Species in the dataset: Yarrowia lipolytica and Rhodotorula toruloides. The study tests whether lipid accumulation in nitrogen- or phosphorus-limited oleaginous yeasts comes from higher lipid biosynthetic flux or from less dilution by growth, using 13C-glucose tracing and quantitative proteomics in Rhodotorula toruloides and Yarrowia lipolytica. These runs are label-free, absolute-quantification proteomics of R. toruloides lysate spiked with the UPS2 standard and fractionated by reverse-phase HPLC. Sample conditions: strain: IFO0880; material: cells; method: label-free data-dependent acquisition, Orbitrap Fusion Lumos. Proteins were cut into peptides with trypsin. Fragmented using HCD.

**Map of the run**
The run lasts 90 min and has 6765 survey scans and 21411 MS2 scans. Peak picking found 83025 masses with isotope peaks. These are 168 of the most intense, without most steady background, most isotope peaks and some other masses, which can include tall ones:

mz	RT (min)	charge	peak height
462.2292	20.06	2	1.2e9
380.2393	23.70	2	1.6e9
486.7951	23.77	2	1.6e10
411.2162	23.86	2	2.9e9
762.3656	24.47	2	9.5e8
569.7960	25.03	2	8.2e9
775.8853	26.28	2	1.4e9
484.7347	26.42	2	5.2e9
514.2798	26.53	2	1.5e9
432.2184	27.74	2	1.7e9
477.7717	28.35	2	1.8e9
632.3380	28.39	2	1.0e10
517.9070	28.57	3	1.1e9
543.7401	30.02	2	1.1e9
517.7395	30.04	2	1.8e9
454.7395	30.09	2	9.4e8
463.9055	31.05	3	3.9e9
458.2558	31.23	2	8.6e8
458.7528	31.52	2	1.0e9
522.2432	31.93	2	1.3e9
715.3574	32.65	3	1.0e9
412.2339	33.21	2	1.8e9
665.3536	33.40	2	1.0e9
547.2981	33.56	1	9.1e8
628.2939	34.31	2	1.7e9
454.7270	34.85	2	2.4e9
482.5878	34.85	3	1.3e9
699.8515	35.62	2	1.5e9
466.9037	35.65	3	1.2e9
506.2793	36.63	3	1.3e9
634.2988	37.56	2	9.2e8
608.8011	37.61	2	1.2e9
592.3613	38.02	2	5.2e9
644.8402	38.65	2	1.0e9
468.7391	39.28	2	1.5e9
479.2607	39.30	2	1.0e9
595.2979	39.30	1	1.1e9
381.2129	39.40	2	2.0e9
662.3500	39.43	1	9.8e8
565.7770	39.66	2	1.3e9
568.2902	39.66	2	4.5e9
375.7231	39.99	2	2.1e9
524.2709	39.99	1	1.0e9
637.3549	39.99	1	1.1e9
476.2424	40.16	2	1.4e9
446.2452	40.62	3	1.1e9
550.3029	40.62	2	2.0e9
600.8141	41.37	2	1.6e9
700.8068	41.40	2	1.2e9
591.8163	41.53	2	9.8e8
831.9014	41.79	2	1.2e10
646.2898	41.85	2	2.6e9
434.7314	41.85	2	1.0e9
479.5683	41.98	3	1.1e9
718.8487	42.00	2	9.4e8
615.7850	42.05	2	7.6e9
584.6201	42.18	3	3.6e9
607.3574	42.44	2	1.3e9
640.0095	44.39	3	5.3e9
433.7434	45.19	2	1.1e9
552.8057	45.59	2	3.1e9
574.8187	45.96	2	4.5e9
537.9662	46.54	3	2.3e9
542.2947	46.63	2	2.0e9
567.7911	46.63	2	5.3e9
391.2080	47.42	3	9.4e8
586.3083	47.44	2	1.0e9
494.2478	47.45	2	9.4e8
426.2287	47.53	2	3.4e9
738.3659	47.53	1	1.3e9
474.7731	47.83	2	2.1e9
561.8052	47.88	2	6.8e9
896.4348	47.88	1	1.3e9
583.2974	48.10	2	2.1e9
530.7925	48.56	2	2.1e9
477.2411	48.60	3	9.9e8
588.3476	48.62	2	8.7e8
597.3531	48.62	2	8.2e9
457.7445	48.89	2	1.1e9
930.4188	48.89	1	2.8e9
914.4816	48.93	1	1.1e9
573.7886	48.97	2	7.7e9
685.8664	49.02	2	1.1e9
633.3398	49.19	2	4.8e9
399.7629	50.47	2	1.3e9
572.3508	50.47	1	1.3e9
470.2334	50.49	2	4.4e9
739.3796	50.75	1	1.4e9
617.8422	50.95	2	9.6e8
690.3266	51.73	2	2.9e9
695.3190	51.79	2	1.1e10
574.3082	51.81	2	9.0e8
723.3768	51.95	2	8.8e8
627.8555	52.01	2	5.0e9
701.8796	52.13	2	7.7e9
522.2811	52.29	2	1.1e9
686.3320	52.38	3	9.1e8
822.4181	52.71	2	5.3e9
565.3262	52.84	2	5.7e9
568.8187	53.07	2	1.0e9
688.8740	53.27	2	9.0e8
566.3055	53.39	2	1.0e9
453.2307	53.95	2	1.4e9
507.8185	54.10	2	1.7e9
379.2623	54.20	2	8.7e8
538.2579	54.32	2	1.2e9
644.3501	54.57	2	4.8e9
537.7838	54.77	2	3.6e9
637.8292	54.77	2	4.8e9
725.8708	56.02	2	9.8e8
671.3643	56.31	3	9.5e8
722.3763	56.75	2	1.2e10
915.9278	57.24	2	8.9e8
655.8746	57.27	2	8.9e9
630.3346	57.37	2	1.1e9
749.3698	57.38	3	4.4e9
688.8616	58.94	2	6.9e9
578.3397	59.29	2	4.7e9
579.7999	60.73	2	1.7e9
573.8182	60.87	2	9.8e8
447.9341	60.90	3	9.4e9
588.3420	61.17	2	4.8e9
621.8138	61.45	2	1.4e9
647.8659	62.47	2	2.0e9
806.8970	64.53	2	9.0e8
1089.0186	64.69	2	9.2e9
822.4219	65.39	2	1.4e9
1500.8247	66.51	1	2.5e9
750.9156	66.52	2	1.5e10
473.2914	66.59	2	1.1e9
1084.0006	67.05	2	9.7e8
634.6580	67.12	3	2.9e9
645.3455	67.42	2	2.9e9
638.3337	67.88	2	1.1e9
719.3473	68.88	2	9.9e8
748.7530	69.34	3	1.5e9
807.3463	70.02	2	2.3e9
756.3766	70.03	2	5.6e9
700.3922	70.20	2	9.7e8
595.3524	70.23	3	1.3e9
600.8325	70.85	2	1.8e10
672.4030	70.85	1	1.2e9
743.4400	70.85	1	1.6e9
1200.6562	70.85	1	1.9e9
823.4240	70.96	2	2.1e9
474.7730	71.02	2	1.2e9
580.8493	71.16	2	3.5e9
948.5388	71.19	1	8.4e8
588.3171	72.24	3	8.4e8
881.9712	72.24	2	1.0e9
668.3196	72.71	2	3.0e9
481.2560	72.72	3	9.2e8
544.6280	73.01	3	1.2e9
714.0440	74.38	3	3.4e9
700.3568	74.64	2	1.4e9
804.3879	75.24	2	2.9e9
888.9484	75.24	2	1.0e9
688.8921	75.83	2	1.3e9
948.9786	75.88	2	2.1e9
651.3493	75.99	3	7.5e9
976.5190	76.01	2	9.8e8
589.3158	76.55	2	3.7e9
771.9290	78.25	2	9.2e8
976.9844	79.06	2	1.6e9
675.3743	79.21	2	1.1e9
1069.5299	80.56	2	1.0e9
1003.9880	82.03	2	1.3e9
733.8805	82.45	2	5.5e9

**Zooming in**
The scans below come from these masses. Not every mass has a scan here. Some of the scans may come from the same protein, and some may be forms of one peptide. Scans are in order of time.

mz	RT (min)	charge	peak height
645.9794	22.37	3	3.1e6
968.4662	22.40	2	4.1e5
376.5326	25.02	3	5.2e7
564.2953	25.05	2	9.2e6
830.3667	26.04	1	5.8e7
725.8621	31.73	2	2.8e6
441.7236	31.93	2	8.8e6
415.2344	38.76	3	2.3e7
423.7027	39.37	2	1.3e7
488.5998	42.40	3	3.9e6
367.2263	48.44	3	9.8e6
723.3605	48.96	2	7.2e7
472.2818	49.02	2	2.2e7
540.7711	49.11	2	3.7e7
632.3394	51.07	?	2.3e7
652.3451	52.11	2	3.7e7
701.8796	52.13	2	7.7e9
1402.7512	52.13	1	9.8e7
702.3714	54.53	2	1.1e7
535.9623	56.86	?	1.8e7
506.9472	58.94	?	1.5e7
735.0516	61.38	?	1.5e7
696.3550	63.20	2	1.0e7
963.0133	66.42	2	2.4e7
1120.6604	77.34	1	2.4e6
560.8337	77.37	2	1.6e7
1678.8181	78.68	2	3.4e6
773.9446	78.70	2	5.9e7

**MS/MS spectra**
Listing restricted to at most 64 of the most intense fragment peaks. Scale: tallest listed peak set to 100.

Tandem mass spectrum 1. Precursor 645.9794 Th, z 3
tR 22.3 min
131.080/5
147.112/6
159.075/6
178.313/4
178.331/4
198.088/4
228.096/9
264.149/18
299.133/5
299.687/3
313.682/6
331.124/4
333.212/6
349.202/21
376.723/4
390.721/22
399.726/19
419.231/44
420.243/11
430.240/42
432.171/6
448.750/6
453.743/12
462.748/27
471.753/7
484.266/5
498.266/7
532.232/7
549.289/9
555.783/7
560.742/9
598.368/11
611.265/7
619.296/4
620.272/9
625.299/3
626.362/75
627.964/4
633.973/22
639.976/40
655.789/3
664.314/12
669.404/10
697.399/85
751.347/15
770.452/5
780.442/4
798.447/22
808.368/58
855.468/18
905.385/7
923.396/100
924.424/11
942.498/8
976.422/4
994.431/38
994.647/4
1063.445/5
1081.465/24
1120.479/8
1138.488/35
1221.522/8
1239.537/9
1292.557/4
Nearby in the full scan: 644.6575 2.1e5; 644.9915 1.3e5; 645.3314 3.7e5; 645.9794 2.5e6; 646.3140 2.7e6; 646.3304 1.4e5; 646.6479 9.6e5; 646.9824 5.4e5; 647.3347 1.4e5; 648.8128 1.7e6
Best match: RTTAPVATGSADGSDESSVK
Conf.: 99%
Protein: High-temperature-induced dauer-formation protein-domain containing protein (FGENESH: predicted gene_5.70, A0A0K3CA81)
Matched peaks: 147.112 [y1 +K] | 333.212 [y3 +SV] | 420.243 [y4 +S] | 549.289 [y5 +E] | 664.314 [y6 +D] | 751.347 [y7 +S] | 808.368 [y8 +G] | 923.396 [y9 +D] | 994.431 [y10 +A] | 1081.465 [y11 +S] | 1138.488 [y12 +G] | 1239.537 [y13 +T] | 620.272 [y13^2+] | 655.789 [y14^2+ +A] | 430.240 [b4] | 264.149 [b5^2+ +P] | 626.362 [b6 +V] | 313.682 [b6^2+] | 697.399 [b7 +A] | 349.202 [b7^2+] | 798.447 [b8 +T] | 399.726 [b8^2+] | 855.468 [b9 +G] | 942.498 [b10 +S] | 471.753 [b10^2+] | 905.385 [y9-H2O] | 976.422 [y10-H2O] | 1063.445 [y11-H2O] | 532.232 [y11-H2O^2+] | 1120.479 [y12-H2O] | 560.742 [y12-H2O^2+] | 1221.522 [y13-H2O] | 611.265 [y13-H2O^2+] | 1292.557 [y14-H2O] | 780.442 [b8-H2O] | 390.721 [b8-H2O^2+] | 419.231 [b9-H2O^2+] | 462.748 [b10-H2O^2+] | 498.266 [b11-H2O^2+] | 555.783 [b12-H2O^2+] | 598.368 [a6] | 669.404 [a7] | 770.452 [a8] | 639.976 [precursor-H2O^3+] | 131.080 [int TG-CO] | 159.075 [int TG] | 331.124 [int GSAD]

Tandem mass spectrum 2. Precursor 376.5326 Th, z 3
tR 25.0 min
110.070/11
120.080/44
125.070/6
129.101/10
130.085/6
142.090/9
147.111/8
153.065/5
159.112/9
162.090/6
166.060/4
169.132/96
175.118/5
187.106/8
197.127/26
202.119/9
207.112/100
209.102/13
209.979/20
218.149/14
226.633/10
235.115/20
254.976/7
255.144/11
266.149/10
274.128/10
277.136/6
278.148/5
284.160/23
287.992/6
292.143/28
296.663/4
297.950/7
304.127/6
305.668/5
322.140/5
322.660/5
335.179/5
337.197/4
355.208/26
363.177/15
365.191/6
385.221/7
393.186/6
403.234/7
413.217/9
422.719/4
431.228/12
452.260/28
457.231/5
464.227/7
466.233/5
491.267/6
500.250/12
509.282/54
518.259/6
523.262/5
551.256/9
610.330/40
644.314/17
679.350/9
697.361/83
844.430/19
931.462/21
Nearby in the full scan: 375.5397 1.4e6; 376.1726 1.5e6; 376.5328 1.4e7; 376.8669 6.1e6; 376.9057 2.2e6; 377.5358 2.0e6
Best match: PVSFSTGPHAK
Conf.: 99%
Protein: type I protein arginine methyltransferase (RHTO0S_21e02674g, A0A061BHV1)
Matched peaks: 147.111 [y1 +K] | 218.149 [y2 +A] | 355.208 [y3 +H] | 452.260 [y4 +P] | 226.633 [y4^2+] | 509.282 [y5 +G] | 255.144 [y5^2+] | 610.330 [y6 +T] | 305.668 [y6^2+] | 697.361 [y7 +S] | 844.430 [y8 +F] | 422.719 [y8^2+] | 931.462 [y9 +S] | 466.233 [y9^2+] | 197.127 [b2 +PV] | 284.160 [b3 +S] | 431.228 [b4 +F] | 518.259 [b5 +S] | 129.101 [y1-H2O] | 130.085 [y1-NH3] | 337.197 [y3-H2O] | 296.663 [y6-H2O^2+] | 679.350 [y7-H2O] | 457.231 [y9-H2O^2+] | 266.149 [b3-H2O] | 413.217 [b4-H2O] | 500.250 [b5-H2O] | 169.132 [a2] | 403.234 [a4] | 159.112 [int VS-CO] | 187.106 [int VS] | 209.102 [int HA] | 304.127 [int SFS-H2O] | 322.140 [int SFS] | 363.177 [int GPHA] | 393.186 [int TGPH] | 110.070 [H immonium] | 120.080 [F immonium]

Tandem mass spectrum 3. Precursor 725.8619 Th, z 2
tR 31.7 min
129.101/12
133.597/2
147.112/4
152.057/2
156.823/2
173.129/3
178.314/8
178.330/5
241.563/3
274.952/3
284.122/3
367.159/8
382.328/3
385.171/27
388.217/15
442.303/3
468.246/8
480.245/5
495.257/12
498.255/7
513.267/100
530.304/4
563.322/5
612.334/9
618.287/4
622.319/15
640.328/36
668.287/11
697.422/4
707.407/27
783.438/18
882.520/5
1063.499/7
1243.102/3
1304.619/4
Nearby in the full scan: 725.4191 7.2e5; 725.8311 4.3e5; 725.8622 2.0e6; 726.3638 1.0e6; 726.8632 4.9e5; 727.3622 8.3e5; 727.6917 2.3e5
Best match: no confident match

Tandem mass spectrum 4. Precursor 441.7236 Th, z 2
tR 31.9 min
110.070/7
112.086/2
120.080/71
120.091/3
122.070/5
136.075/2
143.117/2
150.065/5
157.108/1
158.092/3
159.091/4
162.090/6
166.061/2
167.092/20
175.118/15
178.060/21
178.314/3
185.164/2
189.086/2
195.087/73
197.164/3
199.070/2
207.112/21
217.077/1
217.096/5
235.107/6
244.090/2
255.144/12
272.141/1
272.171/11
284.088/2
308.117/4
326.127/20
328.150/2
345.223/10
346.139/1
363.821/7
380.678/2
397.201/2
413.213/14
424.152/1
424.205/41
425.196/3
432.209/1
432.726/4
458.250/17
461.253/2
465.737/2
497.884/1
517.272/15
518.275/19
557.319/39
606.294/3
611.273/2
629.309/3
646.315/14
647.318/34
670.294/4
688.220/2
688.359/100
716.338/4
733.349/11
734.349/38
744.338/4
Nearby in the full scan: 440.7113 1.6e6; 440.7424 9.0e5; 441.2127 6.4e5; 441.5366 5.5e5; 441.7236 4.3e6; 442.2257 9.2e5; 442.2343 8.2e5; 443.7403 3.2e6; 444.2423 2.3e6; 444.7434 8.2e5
Best match: GHMVWPR
Conf.: 99%
Protein: Amidohydrolase-related domain-containing protein (AAT19DRAFT_10261, A0A2T0A0A3)
Matched peaks: 175.118 [y1 +R] | 272.171 [y2 +P] | 458.250 [y3 +W] | 557.319 [y4 +V] | 688.359 [y5 +M] | 413.213 [y6^2+ +H] | 195.087 [b2 +GH] | 326.127 [b3 +M] | 425.196 [b4 +V] | 611.273 [b5 +W] | 157.108 [y1-H2O] | 158.092 [y1-NH3] | 255.144 [y2-NH3] | 308.117 [b3-H2O] | 167.092 [a2] | 397.201 [a4] | 110.070 [H immonium] | 112.086 [R-NH3 immonium] | 159.091 [W immonium]

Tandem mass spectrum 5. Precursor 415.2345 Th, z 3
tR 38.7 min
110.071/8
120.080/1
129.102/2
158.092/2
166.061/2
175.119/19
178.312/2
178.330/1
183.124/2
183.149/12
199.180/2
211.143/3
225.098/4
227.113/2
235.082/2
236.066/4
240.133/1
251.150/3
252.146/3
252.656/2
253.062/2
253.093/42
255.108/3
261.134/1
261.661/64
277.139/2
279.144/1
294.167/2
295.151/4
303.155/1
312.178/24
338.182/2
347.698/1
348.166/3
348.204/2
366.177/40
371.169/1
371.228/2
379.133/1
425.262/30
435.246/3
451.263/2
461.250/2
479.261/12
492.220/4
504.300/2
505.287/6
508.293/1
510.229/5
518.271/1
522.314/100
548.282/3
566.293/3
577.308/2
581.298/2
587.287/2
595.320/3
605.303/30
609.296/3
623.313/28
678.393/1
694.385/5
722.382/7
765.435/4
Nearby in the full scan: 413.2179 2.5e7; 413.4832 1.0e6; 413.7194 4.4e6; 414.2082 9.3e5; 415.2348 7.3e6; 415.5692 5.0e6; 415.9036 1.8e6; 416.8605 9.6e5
Best match: DHIISGVPLHR
Conf.: 99%
Protein: RHTO0S12e02982g1_1 (RHTO0S_12e02982g, A0A061BH55)
Matched peaks: 175.119 [y1 +R] | 312.178 [y2 +H] | 425.262 [y3 +L] | 522.314 [y4 +P] | 261.661 [y4^2+] | 765.435 [y7 +SGV] | 253.093 [b2 +DH] | 366.177 [b3 +I] | 479.261 [b4 +I] | 240.133 [b4^2+] | 566.293 [b5 +S] | 623.313 [b6 +G] | 722.382 [b7 +V] | 158.092 [y1-NH3] | 294.167 [y2-H2O] | 295.151 [y2-NH3] | 504.300 [y4-H2O] | 505.287 [y4-NH3] | 235.082 [b2-H2O] | 348.166 [b3-H2O] | 461.250 [b4-H2O] | 548.282 [b5-H2O] | 605.303 [b6-H2O] | 303.155 [b6-H2O^2+] | 225.098 [a2] | 338.182 [a3] | 451.263 [a4] | 595.320 [a6] | 694.385 [a7] | 183.149 [int PL-CO] | 211.143 [int PL] | 251.150 [int HI] | 348.204 [int PLH] | 371.228 [int IISG] | 110.071 [H immonium]

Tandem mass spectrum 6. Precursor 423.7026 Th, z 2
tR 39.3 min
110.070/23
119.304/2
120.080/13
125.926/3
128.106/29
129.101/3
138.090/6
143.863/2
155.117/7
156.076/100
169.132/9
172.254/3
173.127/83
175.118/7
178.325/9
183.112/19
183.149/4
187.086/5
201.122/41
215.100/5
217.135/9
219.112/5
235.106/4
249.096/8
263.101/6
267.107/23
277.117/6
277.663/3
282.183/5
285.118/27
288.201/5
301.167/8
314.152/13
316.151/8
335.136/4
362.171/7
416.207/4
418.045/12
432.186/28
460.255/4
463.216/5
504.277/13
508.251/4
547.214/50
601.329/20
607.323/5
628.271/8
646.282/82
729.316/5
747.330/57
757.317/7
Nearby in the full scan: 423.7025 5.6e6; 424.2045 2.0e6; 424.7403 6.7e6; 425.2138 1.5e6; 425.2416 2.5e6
Best match: VTVDFEH
Conf.: 99%
Protein: ATP synthase subunit d, mitochondrial (AAT19DRAFT_14912, A0A2T0A9B8)
Matched peaks: 156.076 [y1 +H] | 285.118 [y2 +E] | 432.186 [y3 +F] | 547.214 [y4 +D] | 646.282 [y5 +V] | 747.330 [y6 +T] | 201.122 [b2 +VT] | 267.107 [y2-H2O] | 628.271 [y5-H2O] | 729.316 [y6-H2O] | 183.112 [b2-H2O] | 282.183 [b3-H2O] | 173.127 [a2] | 215.100 [int VD] | 235.106 [int DF-CO] | 263.101 [int DF] | 277.117 [int FE] | 316.151 [int TVD] | 362.171 [int VDF] | 463.216 [int TVDF] | 110.070 [H immonium] | 120.080 [F immonium]

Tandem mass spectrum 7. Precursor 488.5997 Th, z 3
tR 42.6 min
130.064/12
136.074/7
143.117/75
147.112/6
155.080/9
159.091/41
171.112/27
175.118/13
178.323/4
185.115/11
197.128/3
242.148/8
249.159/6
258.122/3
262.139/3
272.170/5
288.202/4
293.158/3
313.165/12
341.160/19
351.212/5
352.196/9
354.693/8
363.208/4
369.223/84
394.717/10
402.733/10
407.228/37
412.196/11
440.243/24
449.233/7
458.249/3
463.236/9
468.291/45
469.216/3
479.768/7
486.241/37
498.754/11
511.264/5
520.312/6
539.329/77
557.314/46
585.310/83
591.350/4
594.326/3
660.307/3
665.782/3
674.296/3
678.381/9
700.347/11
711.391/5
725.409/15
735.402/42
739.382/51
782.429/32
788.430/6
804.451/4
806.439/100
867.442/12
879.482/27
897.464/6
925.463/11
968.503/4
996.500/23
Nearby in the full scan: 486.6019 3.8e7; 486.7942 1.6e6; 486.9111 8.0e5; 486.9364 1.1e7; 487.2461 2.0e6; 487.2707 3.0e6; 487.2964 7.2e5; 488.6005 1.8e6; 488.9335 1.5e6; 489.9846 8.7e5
Best match: RQSNVPGWAVPPR
Conf.: 99%
Protein: Two-component response regulator (Rt10032_c16g5746, A0A511KMX2)
Matched peaks: 175.118 [y1 +R] | 272.170 [y2 +P] | 369.223 [y3 +P] | 185.115 [y3^2+] | 468.291 [y4 +V] | 539.329 [y5 +A] | 725.409 [y6 +W] | 363.208 [y6^2+] | 782.429 [y7 +G] | 879.482 [y8 +P] | 440.243 [y8^2+] | 486.241 [b4] | 585.310 [b5 +V] | 293.158 [b5^2+] | 739.382 [b7 +PG] | 925.463 [b8 +W] | 463.236 [b8^2+] | 996.500 [b9 +A] | 498.754 [b9^2+] | 351.212 [y3-H2O] | 352.196 [y3-NH3] | 354.693 [y6-NH3^2+] | 469.216 [b4-NH3] | 458.249 [a4] | 557.314 [a5] | 711.391 [a7] | 897.464 [a8] | 968.503 [a9] | 143.117 [int AV-CO] | 155.080 [int PG] | 171.112 [int AV] | 197.128 [int VP] | 258.122 [int WA] | 341.160 [int PGW] | 412.196 [int PGWA] | 511.264 [int PGWAV] | 159.091 [W immonium]

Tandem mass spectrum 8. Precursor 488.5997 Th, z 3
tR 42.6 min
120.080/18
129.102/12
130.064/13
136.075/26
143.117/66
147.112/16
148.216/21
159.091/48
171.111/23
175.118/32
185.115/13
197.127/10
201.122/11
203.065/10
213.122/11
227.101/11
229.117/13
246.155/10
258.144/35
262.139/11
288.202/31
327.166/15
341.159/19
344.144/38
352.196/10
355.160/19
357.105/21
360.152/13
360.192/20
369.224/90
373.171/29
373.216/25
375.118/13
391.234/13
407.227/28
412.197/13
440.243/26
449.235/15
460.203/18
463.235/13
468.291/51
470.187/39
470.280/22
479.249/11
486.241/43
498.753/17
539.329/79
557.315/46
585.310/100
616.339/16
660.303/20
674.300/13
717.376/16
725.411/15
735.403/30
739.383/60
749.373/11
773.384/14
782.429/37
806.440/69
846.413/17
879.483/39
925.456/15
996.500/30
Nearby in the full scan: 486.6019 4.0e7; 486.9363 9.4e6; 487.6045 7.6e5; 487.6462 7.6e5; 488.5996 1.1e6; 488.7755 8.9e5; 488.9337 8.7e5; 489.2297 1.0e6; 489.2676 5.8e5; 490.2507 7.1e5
Same precursor as scan 7 and at about the same time. Recurring here: scan 7's y3, y3^2+, y4, y5, y6, y7, y8 and y8^2+.
Best match: RQSNVPGWAVPPR
Conf.: 99%
Protein: Two-component response regulator (Rt10032_c16g5746, A0A511KMX2)
Matched peaks: 175.118 [y1 +R] | 369.224 [y3 +PP] | 185.115 [y3^2+] | 468.291 [y4 +V] | 539.329 [y5 +A] | 725.411 [y6 +W] | 782.429 [y7 +G] | 879.483 [y8 +P] | 440.243 [y8^2+] | 486.241 [b4] | 585.310 [b5 +V] | 739.383 [b7 +PG] | 925.456 [b8 +W] | 463.235 [b8^2+] | 996.500 [b9 +A] | 498.753 [b9^2+] | 352.196 [y3-NH3] | 557.315 [a5] | 143.117 [int AV-CO] | 171.111 [int AV] | 197.127 [int VP] | 341.159 [int PGW] | 412.197 [int PGWA] | 159.091 [W immonium]

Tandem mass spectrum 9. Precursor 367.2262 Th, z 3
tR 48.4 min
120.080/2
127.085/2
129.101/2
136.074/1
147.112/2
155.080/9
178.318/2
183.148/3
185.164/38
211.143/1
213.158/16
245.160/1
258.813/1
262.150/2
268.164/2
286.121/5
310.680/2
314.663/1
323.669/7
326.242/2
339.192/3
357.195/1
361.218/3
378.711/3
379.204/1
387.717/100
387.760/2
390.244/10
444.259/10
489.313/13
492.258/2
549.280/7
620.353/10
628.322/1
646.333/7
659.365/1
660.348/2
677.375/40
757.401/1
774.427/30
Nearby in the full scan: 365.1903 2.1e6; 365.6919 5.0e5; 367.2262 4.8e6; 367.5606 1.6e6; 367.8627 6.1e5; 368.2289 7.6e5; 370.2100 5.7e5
Best match: LVIPGMVSRK
Conf.: 99%
Protein: Very-long-chain 3-oxoacyl-CoA reductase (AAT19DRAFT_16695, A0A2T0A433)
Matched peaks: 147.112 [y1 +K] | 390.244 [y3 +SR] | 489.313 [y4 +V] | 245.160 [y4^2+] | 620.353 [y5 +M] | 310.680 [y5^2+] | 677.375 [y6 +G] | 339.192 [y6^2+] | 774.427 [y7 +P] | 387.717 [y7^2+] | 258.813 [y7^3+] | 444.259 [y8^2+ +I] | 213.158 [b2 +LV] | 326.242 [b3 +I] | 129.101 [y1-H2O] | 659.365 [y6-H2O] | 660.348 [y6-NH3] | 757.401 [y7-NH3] | 378.711 [y7-H2O^2+] | 379.204 [y7-NH3^2+] | 185.164 [a2] | 361.218 [precursor-H2O^3+] | 127.085 [int PG-CO] | 155.080 [int PG] | 183.148 [int IP-CO] | 211.143 [int IP] | 268.164 [int IPG] | 286.121 [int PGM] | 628.322 [int PGMVSR]

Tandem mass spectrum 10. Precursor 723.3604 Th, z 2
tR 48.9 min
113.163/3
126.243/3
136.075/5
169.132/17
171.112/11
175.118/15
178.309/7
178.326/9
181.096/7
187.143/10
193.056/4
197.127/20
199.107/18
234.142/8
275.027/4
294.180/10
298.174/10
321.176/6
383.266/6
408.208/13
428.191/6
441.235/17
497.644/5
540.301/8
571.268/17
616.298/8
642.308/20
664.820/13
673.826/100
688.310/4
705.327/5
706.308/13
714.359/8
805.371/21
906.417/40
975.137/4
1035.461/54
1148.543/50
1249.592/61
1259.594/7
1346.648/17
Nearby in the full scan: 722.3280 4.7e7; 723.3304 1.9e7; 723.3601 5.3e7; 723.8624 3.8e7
Best match: VPTLETYAYSSSK
Conf.: 99%
Protein: RHTO0S12e02982g1_1 (RHTO0S_12e02982g, A0A061BH55)
Matched peaks: 234.142 [y2 +SK] | 321.176 [y3 +S] | 408.208 [y4 +S] | 571.268 [y5 +Y] | 642.308 [y6 +A] | 805.371 [y7 +Y] | 906.417 [y8 +T] | 1035.461 [y9 +E] | 1148.543 [y10 +L] | 1249.592 [y11 +T] | 1346.648 [y12 +P] | 673.826 [y12^2+] | 197.127 [b2 +VP] | 298.174 [b3 +T] | 540.301 [b5 +LE] | 616.298 [y11-H2O^2+] | 664.820 [y12-H2O^2+] | 169.132 [a2] | 714.359 [precursor-H2O^2+] | 171.112 [int PT-CO] | 181.096 [int PT-H2O] | 199.107 [int PT] | 441.235 [int PTLE] | 136.075 [Y immonium]

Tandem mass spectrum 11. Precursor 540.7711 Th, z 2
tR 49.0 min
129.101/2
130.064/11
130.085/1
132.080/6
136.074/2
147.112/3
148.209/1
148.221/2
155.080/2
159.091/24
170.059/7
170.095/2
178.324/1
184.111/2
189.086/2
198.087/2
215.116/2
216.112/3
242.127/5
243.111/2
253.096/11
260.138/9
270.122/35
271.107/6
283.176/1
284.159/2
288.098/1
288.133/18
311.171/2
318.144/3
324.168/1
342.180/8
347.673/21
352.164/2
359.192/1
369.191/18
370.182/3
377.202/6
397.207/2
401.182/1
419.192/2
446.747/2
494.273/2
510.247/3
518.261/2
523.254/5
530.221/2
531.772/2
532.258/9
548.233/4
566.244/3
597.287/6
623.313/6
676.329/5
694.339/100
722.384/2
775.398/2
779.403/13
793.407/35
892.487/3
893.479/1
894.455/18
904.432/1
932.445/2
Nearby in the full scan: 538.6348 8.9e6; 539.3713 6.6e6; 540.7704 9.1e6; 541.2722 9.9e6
Best match: WTVPGYTEK
Conf.: 99%
Protein: ATP synthase subunit d, mitochondrial (AAT19DRAFT_14912, A0A2T0A9B8)
Matched peaks: 147.112 [y1 +K] | 377.202 [y3 +TE] | 597.287 [y5 +GY] | 694.339 [y6 +P] | 347.673 [y6^2+] | 793.407 [y7 +V] | 397.207 [y7^2+] | 894.455 [y8 +T] | 288.133 [b2 +WT] | 129.101 [y1-H2O] | 130.085 [y1-NH3] | 359.192 [y3-H2O] | 676.329 [y6-H2O] | 775.398 [y7-H2O] | 270.122 [b2-H2O] | 369.191 [b3-H2O] | 260.138 [a2] | 532.258 [precursor-NH3^2+] | 155.080 [int PG] | 318.144 [int PGY] | 419.192 [int PGYT] | 548.233 [int PGYTE] | 136.074 [Y immonium] | 159.091 [W immonium]

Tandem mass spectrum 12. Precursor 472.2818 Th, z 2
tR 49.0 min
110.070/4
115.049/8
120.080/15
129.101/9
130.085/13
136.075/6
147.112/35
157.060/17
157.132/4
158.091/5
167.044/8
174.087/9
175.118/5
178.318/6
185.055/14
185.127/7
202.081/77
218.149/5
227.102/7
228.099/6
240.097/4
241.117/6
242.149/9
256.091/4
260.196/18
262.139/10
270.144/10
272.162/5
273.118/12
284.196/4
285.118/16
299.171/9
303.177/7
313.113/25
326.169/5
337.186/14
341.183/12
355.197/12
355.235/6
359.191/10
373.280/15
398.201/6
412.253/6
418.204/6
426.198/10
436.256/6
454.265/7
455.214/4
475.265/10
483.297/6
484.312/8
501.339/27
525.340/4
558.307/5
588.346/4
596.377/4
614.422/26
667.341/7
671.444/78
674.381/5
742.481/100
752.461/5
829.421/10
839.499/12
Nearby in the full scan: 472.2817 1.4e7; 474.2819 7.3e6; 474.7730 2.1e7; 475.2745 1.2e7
Best match: SNAGLQLLK
Conf.: 99%
Protein: Uncharacterized protein (FGENESH: predicted gene_2.516, A0A0K3CE73)
Matched peaks: 147.112 [y1 +K] | 260.196 [y2 +L] | 373.280 [y3 +L] | 501.339 [y4 +Q] | 614.422 [y5 +L] | 671.444 [y6 +G] | 742.481 [y7 +A] | 202.081 [b2 +SN] | 273.118 [b3 +A] | 129.101 [y1-H2O] | 130.085 [y1-NH3] | 484.312 [y4-NH3] | 839.499 [y8-NH3] | 185.055 [b2-NH3] | 256.091 [b3-NH3] | 313.113 [b4-NH3] | 426.198 [b5-NH3] | 667.341 [b7-NH3] | 174.087 [a2] | 242.149 [int LQ] | 299.171 [int GLQ] | 355.235 [int LQL] | 412.253 [int GLQL]

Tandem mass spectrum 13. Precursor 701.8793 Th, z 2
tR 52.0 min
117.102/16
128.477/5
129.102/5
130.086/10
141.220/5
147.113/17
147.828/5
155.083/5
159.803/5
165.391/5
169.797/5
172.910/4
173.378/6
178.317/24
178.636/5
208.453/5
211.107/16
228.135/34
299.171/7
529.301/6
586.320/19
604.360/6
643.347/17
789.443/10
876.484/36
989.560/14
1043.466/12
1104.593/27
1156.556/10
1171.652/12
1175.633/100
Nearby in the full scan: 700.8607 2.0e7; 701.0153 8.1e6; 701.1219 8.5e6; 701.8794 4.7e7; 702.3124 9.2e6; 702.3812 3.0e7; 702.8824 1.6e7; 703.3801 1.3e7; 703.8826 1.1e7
Best match: VQADLSNLNSTLK
Conf.: 99%
Protein: ATP synthase subunit d, mitochondrial (AAT19DRAFT_14912, A0A2T0A9B8)
Matched peaks: 147.113 [y1 +K] | 789.443 [y7] | 876.484 [y8 +S] | 989.560 [y9 +L] | 1104.593 [y10 +D] | 1175.633 [y11 +A] | 228.135 [b2 +VQ] | 299.171 [b3 +A] | 129.102 [y1-H2O] | 130.086 [y1-NH3] | 643.347 [y12-H2O^2+] | 211.107 [b2-NH3]

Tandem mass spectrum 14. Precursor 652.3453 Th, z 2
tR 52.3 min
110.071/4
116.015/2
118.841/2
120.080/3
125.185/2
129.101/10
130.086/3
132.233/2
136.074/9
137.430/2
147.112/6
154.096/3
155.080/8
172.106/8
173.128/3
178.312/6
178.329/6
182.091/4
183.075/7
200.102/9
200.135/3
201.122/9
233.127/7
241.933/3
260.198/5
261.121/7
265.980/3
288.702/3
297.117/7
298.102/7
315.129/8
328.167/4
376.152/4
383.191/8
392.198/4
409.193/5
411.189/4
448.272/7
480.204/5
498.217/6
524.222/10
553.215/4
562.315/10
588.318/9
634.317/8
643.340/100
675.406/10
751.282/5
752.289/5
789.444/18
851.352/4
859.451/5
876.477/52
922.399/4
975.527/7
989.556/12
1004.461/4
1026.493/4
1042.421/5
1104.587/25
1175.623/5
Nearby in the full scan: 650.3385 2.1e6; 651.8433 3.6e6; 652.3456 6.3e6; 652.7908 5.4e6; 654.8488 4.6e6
Relative to scan 13, the neutral mass is about 99.07 Da lighter. The two peak together, so the shorter may have broken off the longer in the ion source. The peaks in common include that scan's y1, y7, y8, y9, y10 and y11. Shifted by that mass: scan 13's b3 to 200.102 (b2 here).
Best match: QADLSNLNSTLK
Conf.: 99%
Protein: ATP synthase subunit d, mitochondrial (AAT19DRAFT_14912, A0A2T0A9B8)
Matched peaks: 147.112 [y1 +K] | 260.198 [y2 +L] | 448.272 [y4 +ST] | 562.315 [y5 +N] | 675.406 [y6 +L] | 789.444 [y7 +N] | 876.477 [y8 +S] | 989.556 [y9 +L] | 1104.587 [y10 +D] | 1175.623 [y11 +A] | 588.318 [y11^2+] | 200.102 [b2 +QA] | 315.129 [b3 +D] | 129.101 [y1-H2O] | 130.086 [y1-NH3] | 859.451 [y8-NH3] | 182.091 [b2-H2O] | 183.075 [b2-NH3] | 297.117 [b3-H2O] | 298.102 [b3-NH3] | 411.189 [b4-NH3] | 498.217 [b5-NH3] | 1026.493 [b10-H2O] | 172.106 [a2] | 643.340 [precursor-H2O^2+] | 173.128 [int LS-CO] | 201.122 [int LS]

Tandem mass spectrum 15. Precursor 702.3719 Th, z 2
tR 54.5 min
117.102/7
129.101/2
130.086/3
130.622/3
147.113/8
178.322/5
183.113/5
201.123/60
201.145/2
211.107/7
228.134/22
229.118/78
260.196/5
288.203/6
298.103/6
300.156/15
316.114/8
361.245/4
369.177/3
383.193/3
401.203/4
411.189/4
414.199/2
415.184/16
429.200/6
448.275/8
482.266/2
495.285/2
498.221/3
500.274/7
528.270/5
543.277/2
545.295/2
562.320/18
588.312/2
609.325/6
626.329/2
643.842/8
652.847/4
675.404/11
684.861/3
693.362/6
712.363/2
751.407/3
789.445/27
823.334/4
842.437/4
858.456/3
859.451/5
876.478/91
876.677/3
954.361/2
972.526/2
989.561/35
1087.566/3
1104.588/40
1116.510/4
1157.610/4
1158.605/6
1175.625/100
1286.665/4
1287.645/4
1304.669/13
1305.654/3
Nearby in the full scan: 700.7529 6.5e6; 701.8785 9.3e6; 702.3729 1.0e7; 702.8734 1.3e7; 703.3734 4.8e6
Against scan 13, this peptide measures about 0.99 Da heavier. The peaks in common include scan 13's y1, y7, y8, y9, y10 and y11. Shifted by that mass: that scan's b2 to 229.118, b3 to 300.156.
Best match: VQ[Deamidated]ADLSNLNSTLK
Conf.: 99%
Protein: ATP synthase subunit d, mitochondrial (AAT19DRAFT_14912, A0A2T0A9B8)
Matched peaks: 147.113 [y1 +K] | 260.196 [y2 +L] | 361.245 [y3 +T] | 448.275 [y4 +S] | 562.320 [y5 +N] | 675.404 [y6 +L] | 789.445 [y7 +N] | 876.478 [y8 +S] | 989.561 [y9 +L] | 495.285 [y9^2+] | 1104.588 [y10 +D] | 1175.625 [y11 +A] | 588.312 [y11^2+] | 1304.669 [y12 +Q[Deamidated]] | 229.118 [b2 +VQ[Deamidated]] | 300.156 [b3 +A] | 415.184 [b4 +D] | 528.270 [b5 +L] | 129.101 [y1-H2O] | 130.086 [y1-NH3] | 545.295 [y5-NH3] | 859.451 [y8-NH3] | 972.526 [y9-NH3] | 1087.566 [y10-NH3] | 1157.610 [y11-H2O] | 1158.605 [y11-NH3] | 1286.665 [y12-H2O] | 1287.645 [y12-NH3] | 211.107 [b2-H2O] | 201.123 [a2] | 500.274 [a5] | 693.362 [precursor-H2O^2+] | 228.134 [int NL] | 316.114 [int Q[Deamidated]AD] | 429.200 [int Q[Deamidated]ADL]

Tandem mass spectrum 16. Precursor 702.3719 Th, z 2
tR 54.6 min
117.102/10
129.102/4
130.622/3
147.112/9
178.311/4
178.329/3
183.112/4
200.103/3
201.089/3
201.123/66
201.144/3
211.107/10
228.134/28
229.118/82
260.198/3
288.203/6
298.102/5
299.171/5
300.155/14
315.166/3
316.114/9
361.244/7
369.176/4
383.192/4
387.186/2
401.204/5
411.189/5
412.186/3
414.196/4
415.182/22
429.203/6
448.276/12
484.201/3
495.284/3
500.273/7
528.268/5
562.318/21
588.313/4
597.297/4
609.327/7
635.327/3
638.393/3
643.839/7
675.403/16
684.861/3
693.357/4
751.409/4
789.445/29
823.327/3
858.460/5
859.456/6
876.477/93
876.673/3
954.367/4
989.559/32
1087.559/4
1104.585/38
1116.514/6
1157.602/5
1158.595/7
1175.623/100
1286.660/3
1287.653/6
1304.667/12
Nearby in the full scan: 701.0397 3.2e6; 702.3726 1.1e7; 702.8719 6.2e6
Same precursor as scan 15 and at about the same time. The peaks in common include that scan's y7, y8, y9, y9^2+, y10, y11, y11^2+ and y12.
Best match: VQ[Deamidated]ADLSNLNSTLK
Conf.: 99%
Protein: ATP synthase subunit d, mitochondrial (AAT19DRAFT_14912, A0A2T0A9B8)
Matched peaks: 147.112 [y1 +K] | 260.198 [y2 +L] | 361.244 [y3 +T] | 448.276 [y4 +S] | 562.318 [y5 +N] | 675.403 [y6 +L] | 789.445 [y7 +N] | 876.477 [y8 +S] | 989.559 [y9 +L] | 495.284 [y9^2+] | 1104.585 [y10 +D] | 1175.623 [y11 +A] | 588.313 [y11^2+] | 1304.667 [y12 +Q[Deamidated]] | 229.118 [b2 +VQ[Deamidated]] | 300.155 [b3 +A] | 415.182 [b4 +D] | 528.268 [b5 +L] | 129.102 [y1-H2O] | 858.460 [y8-H2O] | 859.456 [y8-NH3] | 1087.559 [y10-NH3] | 1158.595 [y11-NH3] | 1286.660 [y12-H2O] | 211.107 [b2-H2O] | 201.123 [a2] | 387.186 [a4] | 500.273 [a5] | 228.134 [int NL] | 315.166 [int LSN] | 316.114 [int Q[Deamidated]AD]

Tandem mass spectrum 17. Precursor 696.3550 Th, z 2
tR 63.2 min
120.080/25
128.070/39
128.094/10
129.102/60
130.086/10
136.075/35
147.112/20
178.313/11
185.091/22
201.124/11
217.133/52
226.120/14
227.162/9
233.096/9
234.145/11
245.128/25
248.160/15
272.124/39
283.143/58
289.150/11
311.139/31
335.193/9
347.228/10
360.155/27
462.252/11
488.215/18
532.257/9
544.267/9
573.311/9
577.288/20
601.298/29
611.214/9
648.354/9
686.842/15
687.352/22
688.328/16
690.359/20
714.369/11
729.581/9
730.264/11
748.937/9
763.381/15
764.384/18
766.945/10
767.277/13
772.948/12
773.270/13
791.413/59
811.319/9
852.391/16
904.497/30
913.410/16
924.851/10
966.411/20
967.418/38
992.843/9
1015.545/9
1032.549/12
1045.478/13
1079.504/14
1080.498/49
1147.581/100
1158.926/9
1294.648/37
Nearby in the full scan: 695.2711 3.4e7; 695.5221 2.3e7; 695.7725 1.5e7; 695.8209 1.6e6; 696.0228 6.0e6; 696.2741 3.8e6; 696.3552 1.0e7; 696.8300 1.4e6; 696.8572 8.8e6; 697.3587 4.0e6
Best match: PFDQLTIDDVTK
Conf.: 99%
Protein: ATP synthase subunit d, mitochondrial (AAT19DRAFT_14912, A0A2T0A9B8)
Matched peaks: 147.112 [y1 +K] | 248.160 [y2 +T] | 347.228 [y3 +V] | 462.252 [y4 +D] | 577.288 [y5 +D] | 690.359 [y6 +I] | 791.413 [y7 +T] | 904.497 [y8 +L] | 1032.549 [y9 +Q] | 1147.581 [y10 +D] | 1294.648 [y11 +F] | 245.128 [b2 +PF] | 360.155 [b3 +D] | 488.215 [b4 +Q] | 601.298 [b5 +L] | 1045.478 [b9] | 129.102 [y1-H2O] | 130.086 [y1-NH3] | 217.133 [a2] | 687.352 [precursor-H2O^2+] | 201.124 [int VT] | 120.080 [F immonium]

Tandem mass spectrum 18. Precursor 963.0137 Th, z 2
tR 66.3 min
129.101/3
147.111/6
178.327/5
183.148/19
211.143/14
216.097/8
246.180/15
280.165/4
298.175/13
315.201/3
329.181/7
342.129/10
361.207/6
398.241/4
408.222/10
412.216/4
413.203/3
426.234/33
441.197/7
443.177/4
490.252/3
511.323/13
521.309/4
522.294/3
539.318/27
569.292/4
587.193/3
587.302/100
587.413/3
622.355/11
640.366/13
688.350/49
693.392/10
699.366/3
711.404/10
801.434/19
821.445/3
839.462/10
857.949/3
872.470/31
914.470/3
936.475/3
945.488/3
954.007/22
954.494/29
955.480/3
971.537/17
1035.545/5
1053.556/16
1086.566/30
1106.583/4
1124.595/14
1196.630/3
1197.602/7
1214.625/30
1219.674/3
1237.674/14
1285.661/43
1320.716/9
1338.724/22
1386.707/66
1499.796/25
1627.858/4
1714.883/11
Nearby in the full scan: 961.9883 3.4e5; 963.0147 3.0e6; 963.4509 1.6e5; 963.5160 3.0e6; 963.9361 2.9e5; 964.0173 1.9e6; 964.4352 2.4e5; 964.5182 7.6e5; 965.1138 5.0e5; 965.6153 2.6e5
Best match: PLSQLTAQDVALTPEDVK
Conf.: 99%
Protein: Uncharacterized protein (FGENESH: predicted gene_2.516, A0A0K3CE73)
Matched peaks: 147.111 [y1 +K] | 246.180 [y2 +V] | 361.207 [y3 +D] | 490.252 [y4 +E] | 587.302 [y5 +P] | 688.350 [y6 +T] | 801.434 [y7 +L] | 872.470 [y8 +A] | 971.537 [y9 +V] | 1086.566 [y10 +D] | 1214.625 [y11 +Q] | 1285.661 [y12 +A] | 1386.707 [y13 +T] | 1499.796 [y14 +L] | 1627.858 [y15 +Q] | 1714.883 [y16 +S] | 857.949 [y16^2+] | 211.143 [b2 +PL] | 298.175 [b3 +S] | 426.234 [b4 +Q] | 539.318 [b5 +L] | 640.366 [b6 +T] | 711.404 [b7 +A] | 839.462 [b8 +Q] | 954.494 [b9 +D] | 1053.556 [b10 +V] | 1124.595 [b11 +A] | 1237.674 [b12 +L] | 1338.724 [b13 +T] | 129.101 [y1-H2O] | 569.292 [y5-H2O] | 1197.602 [y11-NH3] | 280.165 [b3-H2O] | 408.222 [b4-H2O] | 521.309 [b5-H2O] | 522.294 [b5-NH3] | 622.355 [b6-H2O] | 693.392 [b7-H2O] | 821.445 [b8-H2O] | 936.475 [b9-H2O] | 1035.545 [b10-H2O] | 1106.583 [b11-H2O] | 1219.674 [b12-H2O] | 1320.716 [b13-H2O] | 183.148 [a2] | 398.241 [a4] | 511.323 [a5] | 954.007 [precursor-H2O^2+] | 216.097 [int SQ] | 329.181 [int LSQ] | 342.129 [int PED] | 441.197 [int PEDV] | 443.177 [int TPED]

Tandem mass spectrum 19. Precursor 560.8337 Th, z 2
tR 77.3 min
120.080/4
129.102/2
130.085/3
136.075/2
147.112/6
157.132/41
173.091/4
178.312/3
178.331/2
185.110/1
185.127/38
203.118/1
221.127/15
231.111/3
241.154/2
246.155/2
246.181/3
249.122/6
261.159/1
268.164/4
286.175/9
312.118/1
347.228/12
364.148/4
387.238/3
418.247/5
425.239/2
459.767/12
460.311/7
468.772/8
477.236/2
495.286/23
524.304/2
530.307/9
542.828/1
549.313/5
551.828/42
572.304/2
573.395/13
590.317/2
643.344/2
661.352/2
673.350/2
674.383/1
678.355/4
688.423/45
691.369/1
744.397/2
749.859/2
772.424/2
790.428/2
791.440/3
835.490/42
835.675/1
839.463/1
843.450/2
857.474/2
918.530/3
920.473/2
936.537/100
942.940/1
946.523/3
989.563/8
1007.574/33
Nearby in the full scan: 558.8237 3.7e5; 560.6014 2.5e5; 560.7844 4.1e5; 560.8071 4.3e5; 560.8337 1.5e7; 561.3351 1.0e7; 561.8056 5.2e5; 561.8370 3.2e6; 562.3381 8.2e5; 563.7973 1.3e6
Best match: LATFDLLTVK
Conf.: 99%
Protein: type I protein arginine methyltransferase (RHTO0S_21e02674g, A0A061BHV1)
Matched peaks: 147.112 [y1 +K] | 246.181 [y2 +V] | 347.228 [y3 +T] | 460.311 [y4 +L] | 573.395 [y5 +L] | 688.423 [y6 +D] | 835.490 [y7 +F] | 418.247 [y7^2+] | 936.537 [y8 +T] | 468.772 [y8^2+] | 1007.574 [y9 +A] | 185.127 [b2 +LA] | 286.175 [b3 +T] | 661.352 [b6 +FDL] | 129.102 [y1-H2O] | 130.085 [y1-NH3] | 918.530 [y8-H2O] | 459.767 [y8-H2O^2+] | 989.563 [y9-H2O] | 495.286 [y9-H2O^2+] | 268.164 [b3-H2O] | 643.344 [b6-H2O] | 857.474 [b8-H2O] | 157.132 [a2] | 551.828 [precursor-H2O^2+] | 173.091 [int AT] | 221.127 [int TF-CO] | 231.111 [int TF-H2O] | 249.122 [int TF] | 364.148 [int TFD] | 477.236 [int TFDL] | 120.080 [F immonium]

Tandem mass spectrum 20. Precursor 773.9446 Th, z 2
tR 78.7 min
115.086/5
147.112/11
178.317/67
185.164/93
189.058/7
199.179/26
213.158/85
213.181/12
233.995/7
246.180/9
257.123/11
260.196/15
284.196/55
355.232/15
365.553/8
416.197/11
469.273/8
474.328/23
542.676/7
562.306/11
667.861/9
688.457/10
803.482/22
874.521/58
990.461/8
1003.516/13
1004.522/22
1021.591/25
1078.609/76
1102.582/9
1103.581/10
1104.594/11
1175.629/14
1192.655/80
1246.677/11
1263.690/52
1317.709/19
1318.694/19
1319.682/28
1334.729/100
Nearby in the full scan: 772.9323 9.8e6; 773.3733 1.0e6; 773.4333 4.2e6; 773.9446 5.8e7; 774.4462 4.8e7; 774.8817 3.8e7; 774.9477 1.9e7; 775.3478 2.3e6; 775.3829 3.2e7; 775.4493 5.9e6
Best match: IVAANGFADTITLIK
Conf.: 99%
Protein: type I protein arginine methyltransferase (RHTO0S_21e02674g, A0A061BHV1)
Matched peaks: 147.112 [y1 +K] | 260.196 [y2 +I] | 474.328 [y4 +TL] | 688.457 [y6 +TI] | 803.482 [y7 +D] | 874.521 [y8 +A] | 1021.591 [y9 +F] | 1078.609 [y10 +G] | 1192.655 [y11 +N] | 1263.690 [y12 +A] | 1334.729 [y13 +A] | 667.861 [y13^2+] | 213.158 [b2 +IV] | 284.196 [b3 +A] | 355.232 [b4 +A] | 469.273 [b5 +N] | 1175.629 [y11-NH3] | 1246.677 [y12-NH3] | 1317.709 [y13-NH3] | 185.164 [a2] | 257.123 [int AAN]

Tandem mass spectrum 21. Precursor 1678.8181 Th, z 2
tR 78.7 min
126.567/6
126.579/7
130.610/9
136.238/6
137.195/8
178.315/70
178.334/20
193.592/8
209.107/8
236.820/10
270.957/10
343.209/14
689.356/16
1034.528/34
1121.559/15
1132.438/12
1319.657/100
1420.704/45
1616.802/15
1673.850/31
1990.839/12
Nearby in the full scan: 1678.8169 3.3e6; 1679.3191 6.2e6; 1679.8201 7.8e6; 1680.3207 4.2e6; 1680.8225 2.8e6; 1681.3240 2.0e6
Best match: IVTSSSVDSMGSLGSFGAGPVTPTSPTFGTTSPAR
Conf.: 60%
Protein: Proteophosphoglycan ppg4 (AAT19DRAFT_11523, A0A2S9ZX09), if the peptide is right
Matched peaks: 343.209 [y3 +PAR] | 689.356 [y7] | 1034.528 [y10 +PTF] | 1121.559 [y11 +S] | 1319.657 [y13 +PT] | 1420.704 [y14 +T] | 1673.850 [y17 +GPV]

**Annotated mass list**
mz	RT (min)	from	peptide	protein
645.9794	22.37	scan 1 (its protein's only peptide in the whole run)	RTTAPVATGSADGSDESSVK	High-temperature-induced dauer-formation protein-domain containing protein (A0A0K3CA81) (rests on one peptide)
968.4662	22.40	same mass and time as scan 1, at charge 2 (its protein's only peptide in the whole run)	RTTAPVATGSADGSDESSVK	High-temperature-induced dauer-formation protein-domain containing protein (A0A0K3CA81) (rests on one peptide)
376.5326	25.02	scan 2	PVSFSTGPHAK	type I protein arginine methyltransferase (A0A061BHV1)
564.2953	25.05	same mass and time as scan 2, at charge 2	PVSFSTGPHAK	type I protein arginine methyltransferase (A0A061BHV1)
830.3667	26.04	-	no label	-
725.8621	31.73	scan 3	no label	-
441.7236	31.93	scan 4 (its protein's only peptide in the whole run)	GHMVWPR	Amidohydrolase-related domain-containing protein (A0A2T0A0A3) (rests on one peptide)
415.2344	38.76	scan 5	DHIISGVPLHR	RHTO0S12e02982g1_1 (A0A061BH55)
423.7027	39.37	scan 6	VTVDFEH	ATP synthase subunit d, mitochondrial (A0A2T0A9B8)
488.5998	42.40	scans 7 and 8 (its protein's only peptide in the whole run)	RQSNVPGWAVPPR	Two-component response regulator (A0A511KMX2) (rests on one peptide)
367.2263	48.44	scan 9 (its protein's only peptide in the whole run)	LVIPGMVSRK	Very-long-chain 3-oxoacyl-CoA reductase (A0A2T0A433) (rests on one peptide)
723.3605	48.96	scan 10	VPTLETYAYSSSK	RHTO0S12e02982g1_1 (A0A061BH55)
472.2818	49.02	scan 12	SNAGLQLLK	Uncharacterized protein (A0A0K3CE73)
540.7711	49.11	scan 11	WTVPGYTEK	ATP synthase subunit d, mitochondrial (A0A2T0A9B8)
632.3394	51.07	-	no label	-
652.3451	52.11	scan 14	QADLSNLNSTLK	ATP synthase subunit d, mitochondrial (A0A2T0A9B8)
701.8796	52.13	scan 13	VQADLSNLNSTLK	ATP synthase subunit d, mitochondrial (A0A2T0A9B8)
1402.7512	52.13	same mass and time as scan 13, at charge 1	VQADLSNLNSTLK	ATP synthase subunit d, mitochondrial (A0A2T0A9B8)
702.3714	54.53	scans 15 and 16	VQ[Deamidated]ADLSNLNSTLK	ATP synthase subunit d, mitochondrial (A0A2T0A9B8)
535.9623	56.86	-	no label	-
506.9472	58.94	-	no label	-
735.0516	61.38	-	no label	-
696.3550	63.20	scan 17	PFDQLTIDDVTK	ATP synthase subunit d, mitochondrial (A0A2T0A9B8)
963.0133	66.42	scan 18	PLSQLTAQDVALTPEDVK	Uncharacterized protein (A0A0K3CE73)
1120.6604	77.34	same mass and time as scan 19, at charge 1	LATFDLLTVK	type I protein arginine methyltransferase (A0A061BHV1)
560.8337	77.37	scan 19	LATFDLLTVK	type I protein arginine methyltransferase (A0A061BHV1)
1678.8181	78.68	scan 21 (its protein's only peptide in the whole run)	IVTSSSVDSMGSLGSFGAGPVTPTSPTFGTTSPAR (uncertain)	Proteophosphoglycan ppg4 (A0A2S9ZX09), if the peptide is right (rests on one peptide)
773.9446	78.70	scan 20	IVAANGFADTITLIK	type I protein arginine methyltransferase (A0A061BHV1)

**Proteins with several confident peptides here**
- Scans 2, 19 and 20: 3 peptides of type I protein arginine methyltransferase (RHTO0S_21e02674g, A0A061BHV1). These scans cover residues 103-117, 226-235 and 272-282 of its 344 residues.
- Scans 5 and 10: 2 peptides of RHTO0S12e02982g1_1 (RHTO0S_12e02982g, A0A061BH55). These scans cover residues 164-176 and 219-229 of its 268 residues.
- Scans 6, 11, 13, 14, 15, 16 and 17: 5 peptides of ATP synthase subunit d, mitochondrial (AAT19DRAFT_14912, A0A2T0A9B8). These scans cover residues 46-52, 156-168, 175-186 and 204-212 of its 292 residues.
- Scans 12 and 18: 2 peptides of Uncharacterized protein (FGENESH: predicted gene_2.516, A0A0K3CE73). These scans cover residues 243-260 and 846-854 of its 858 residues.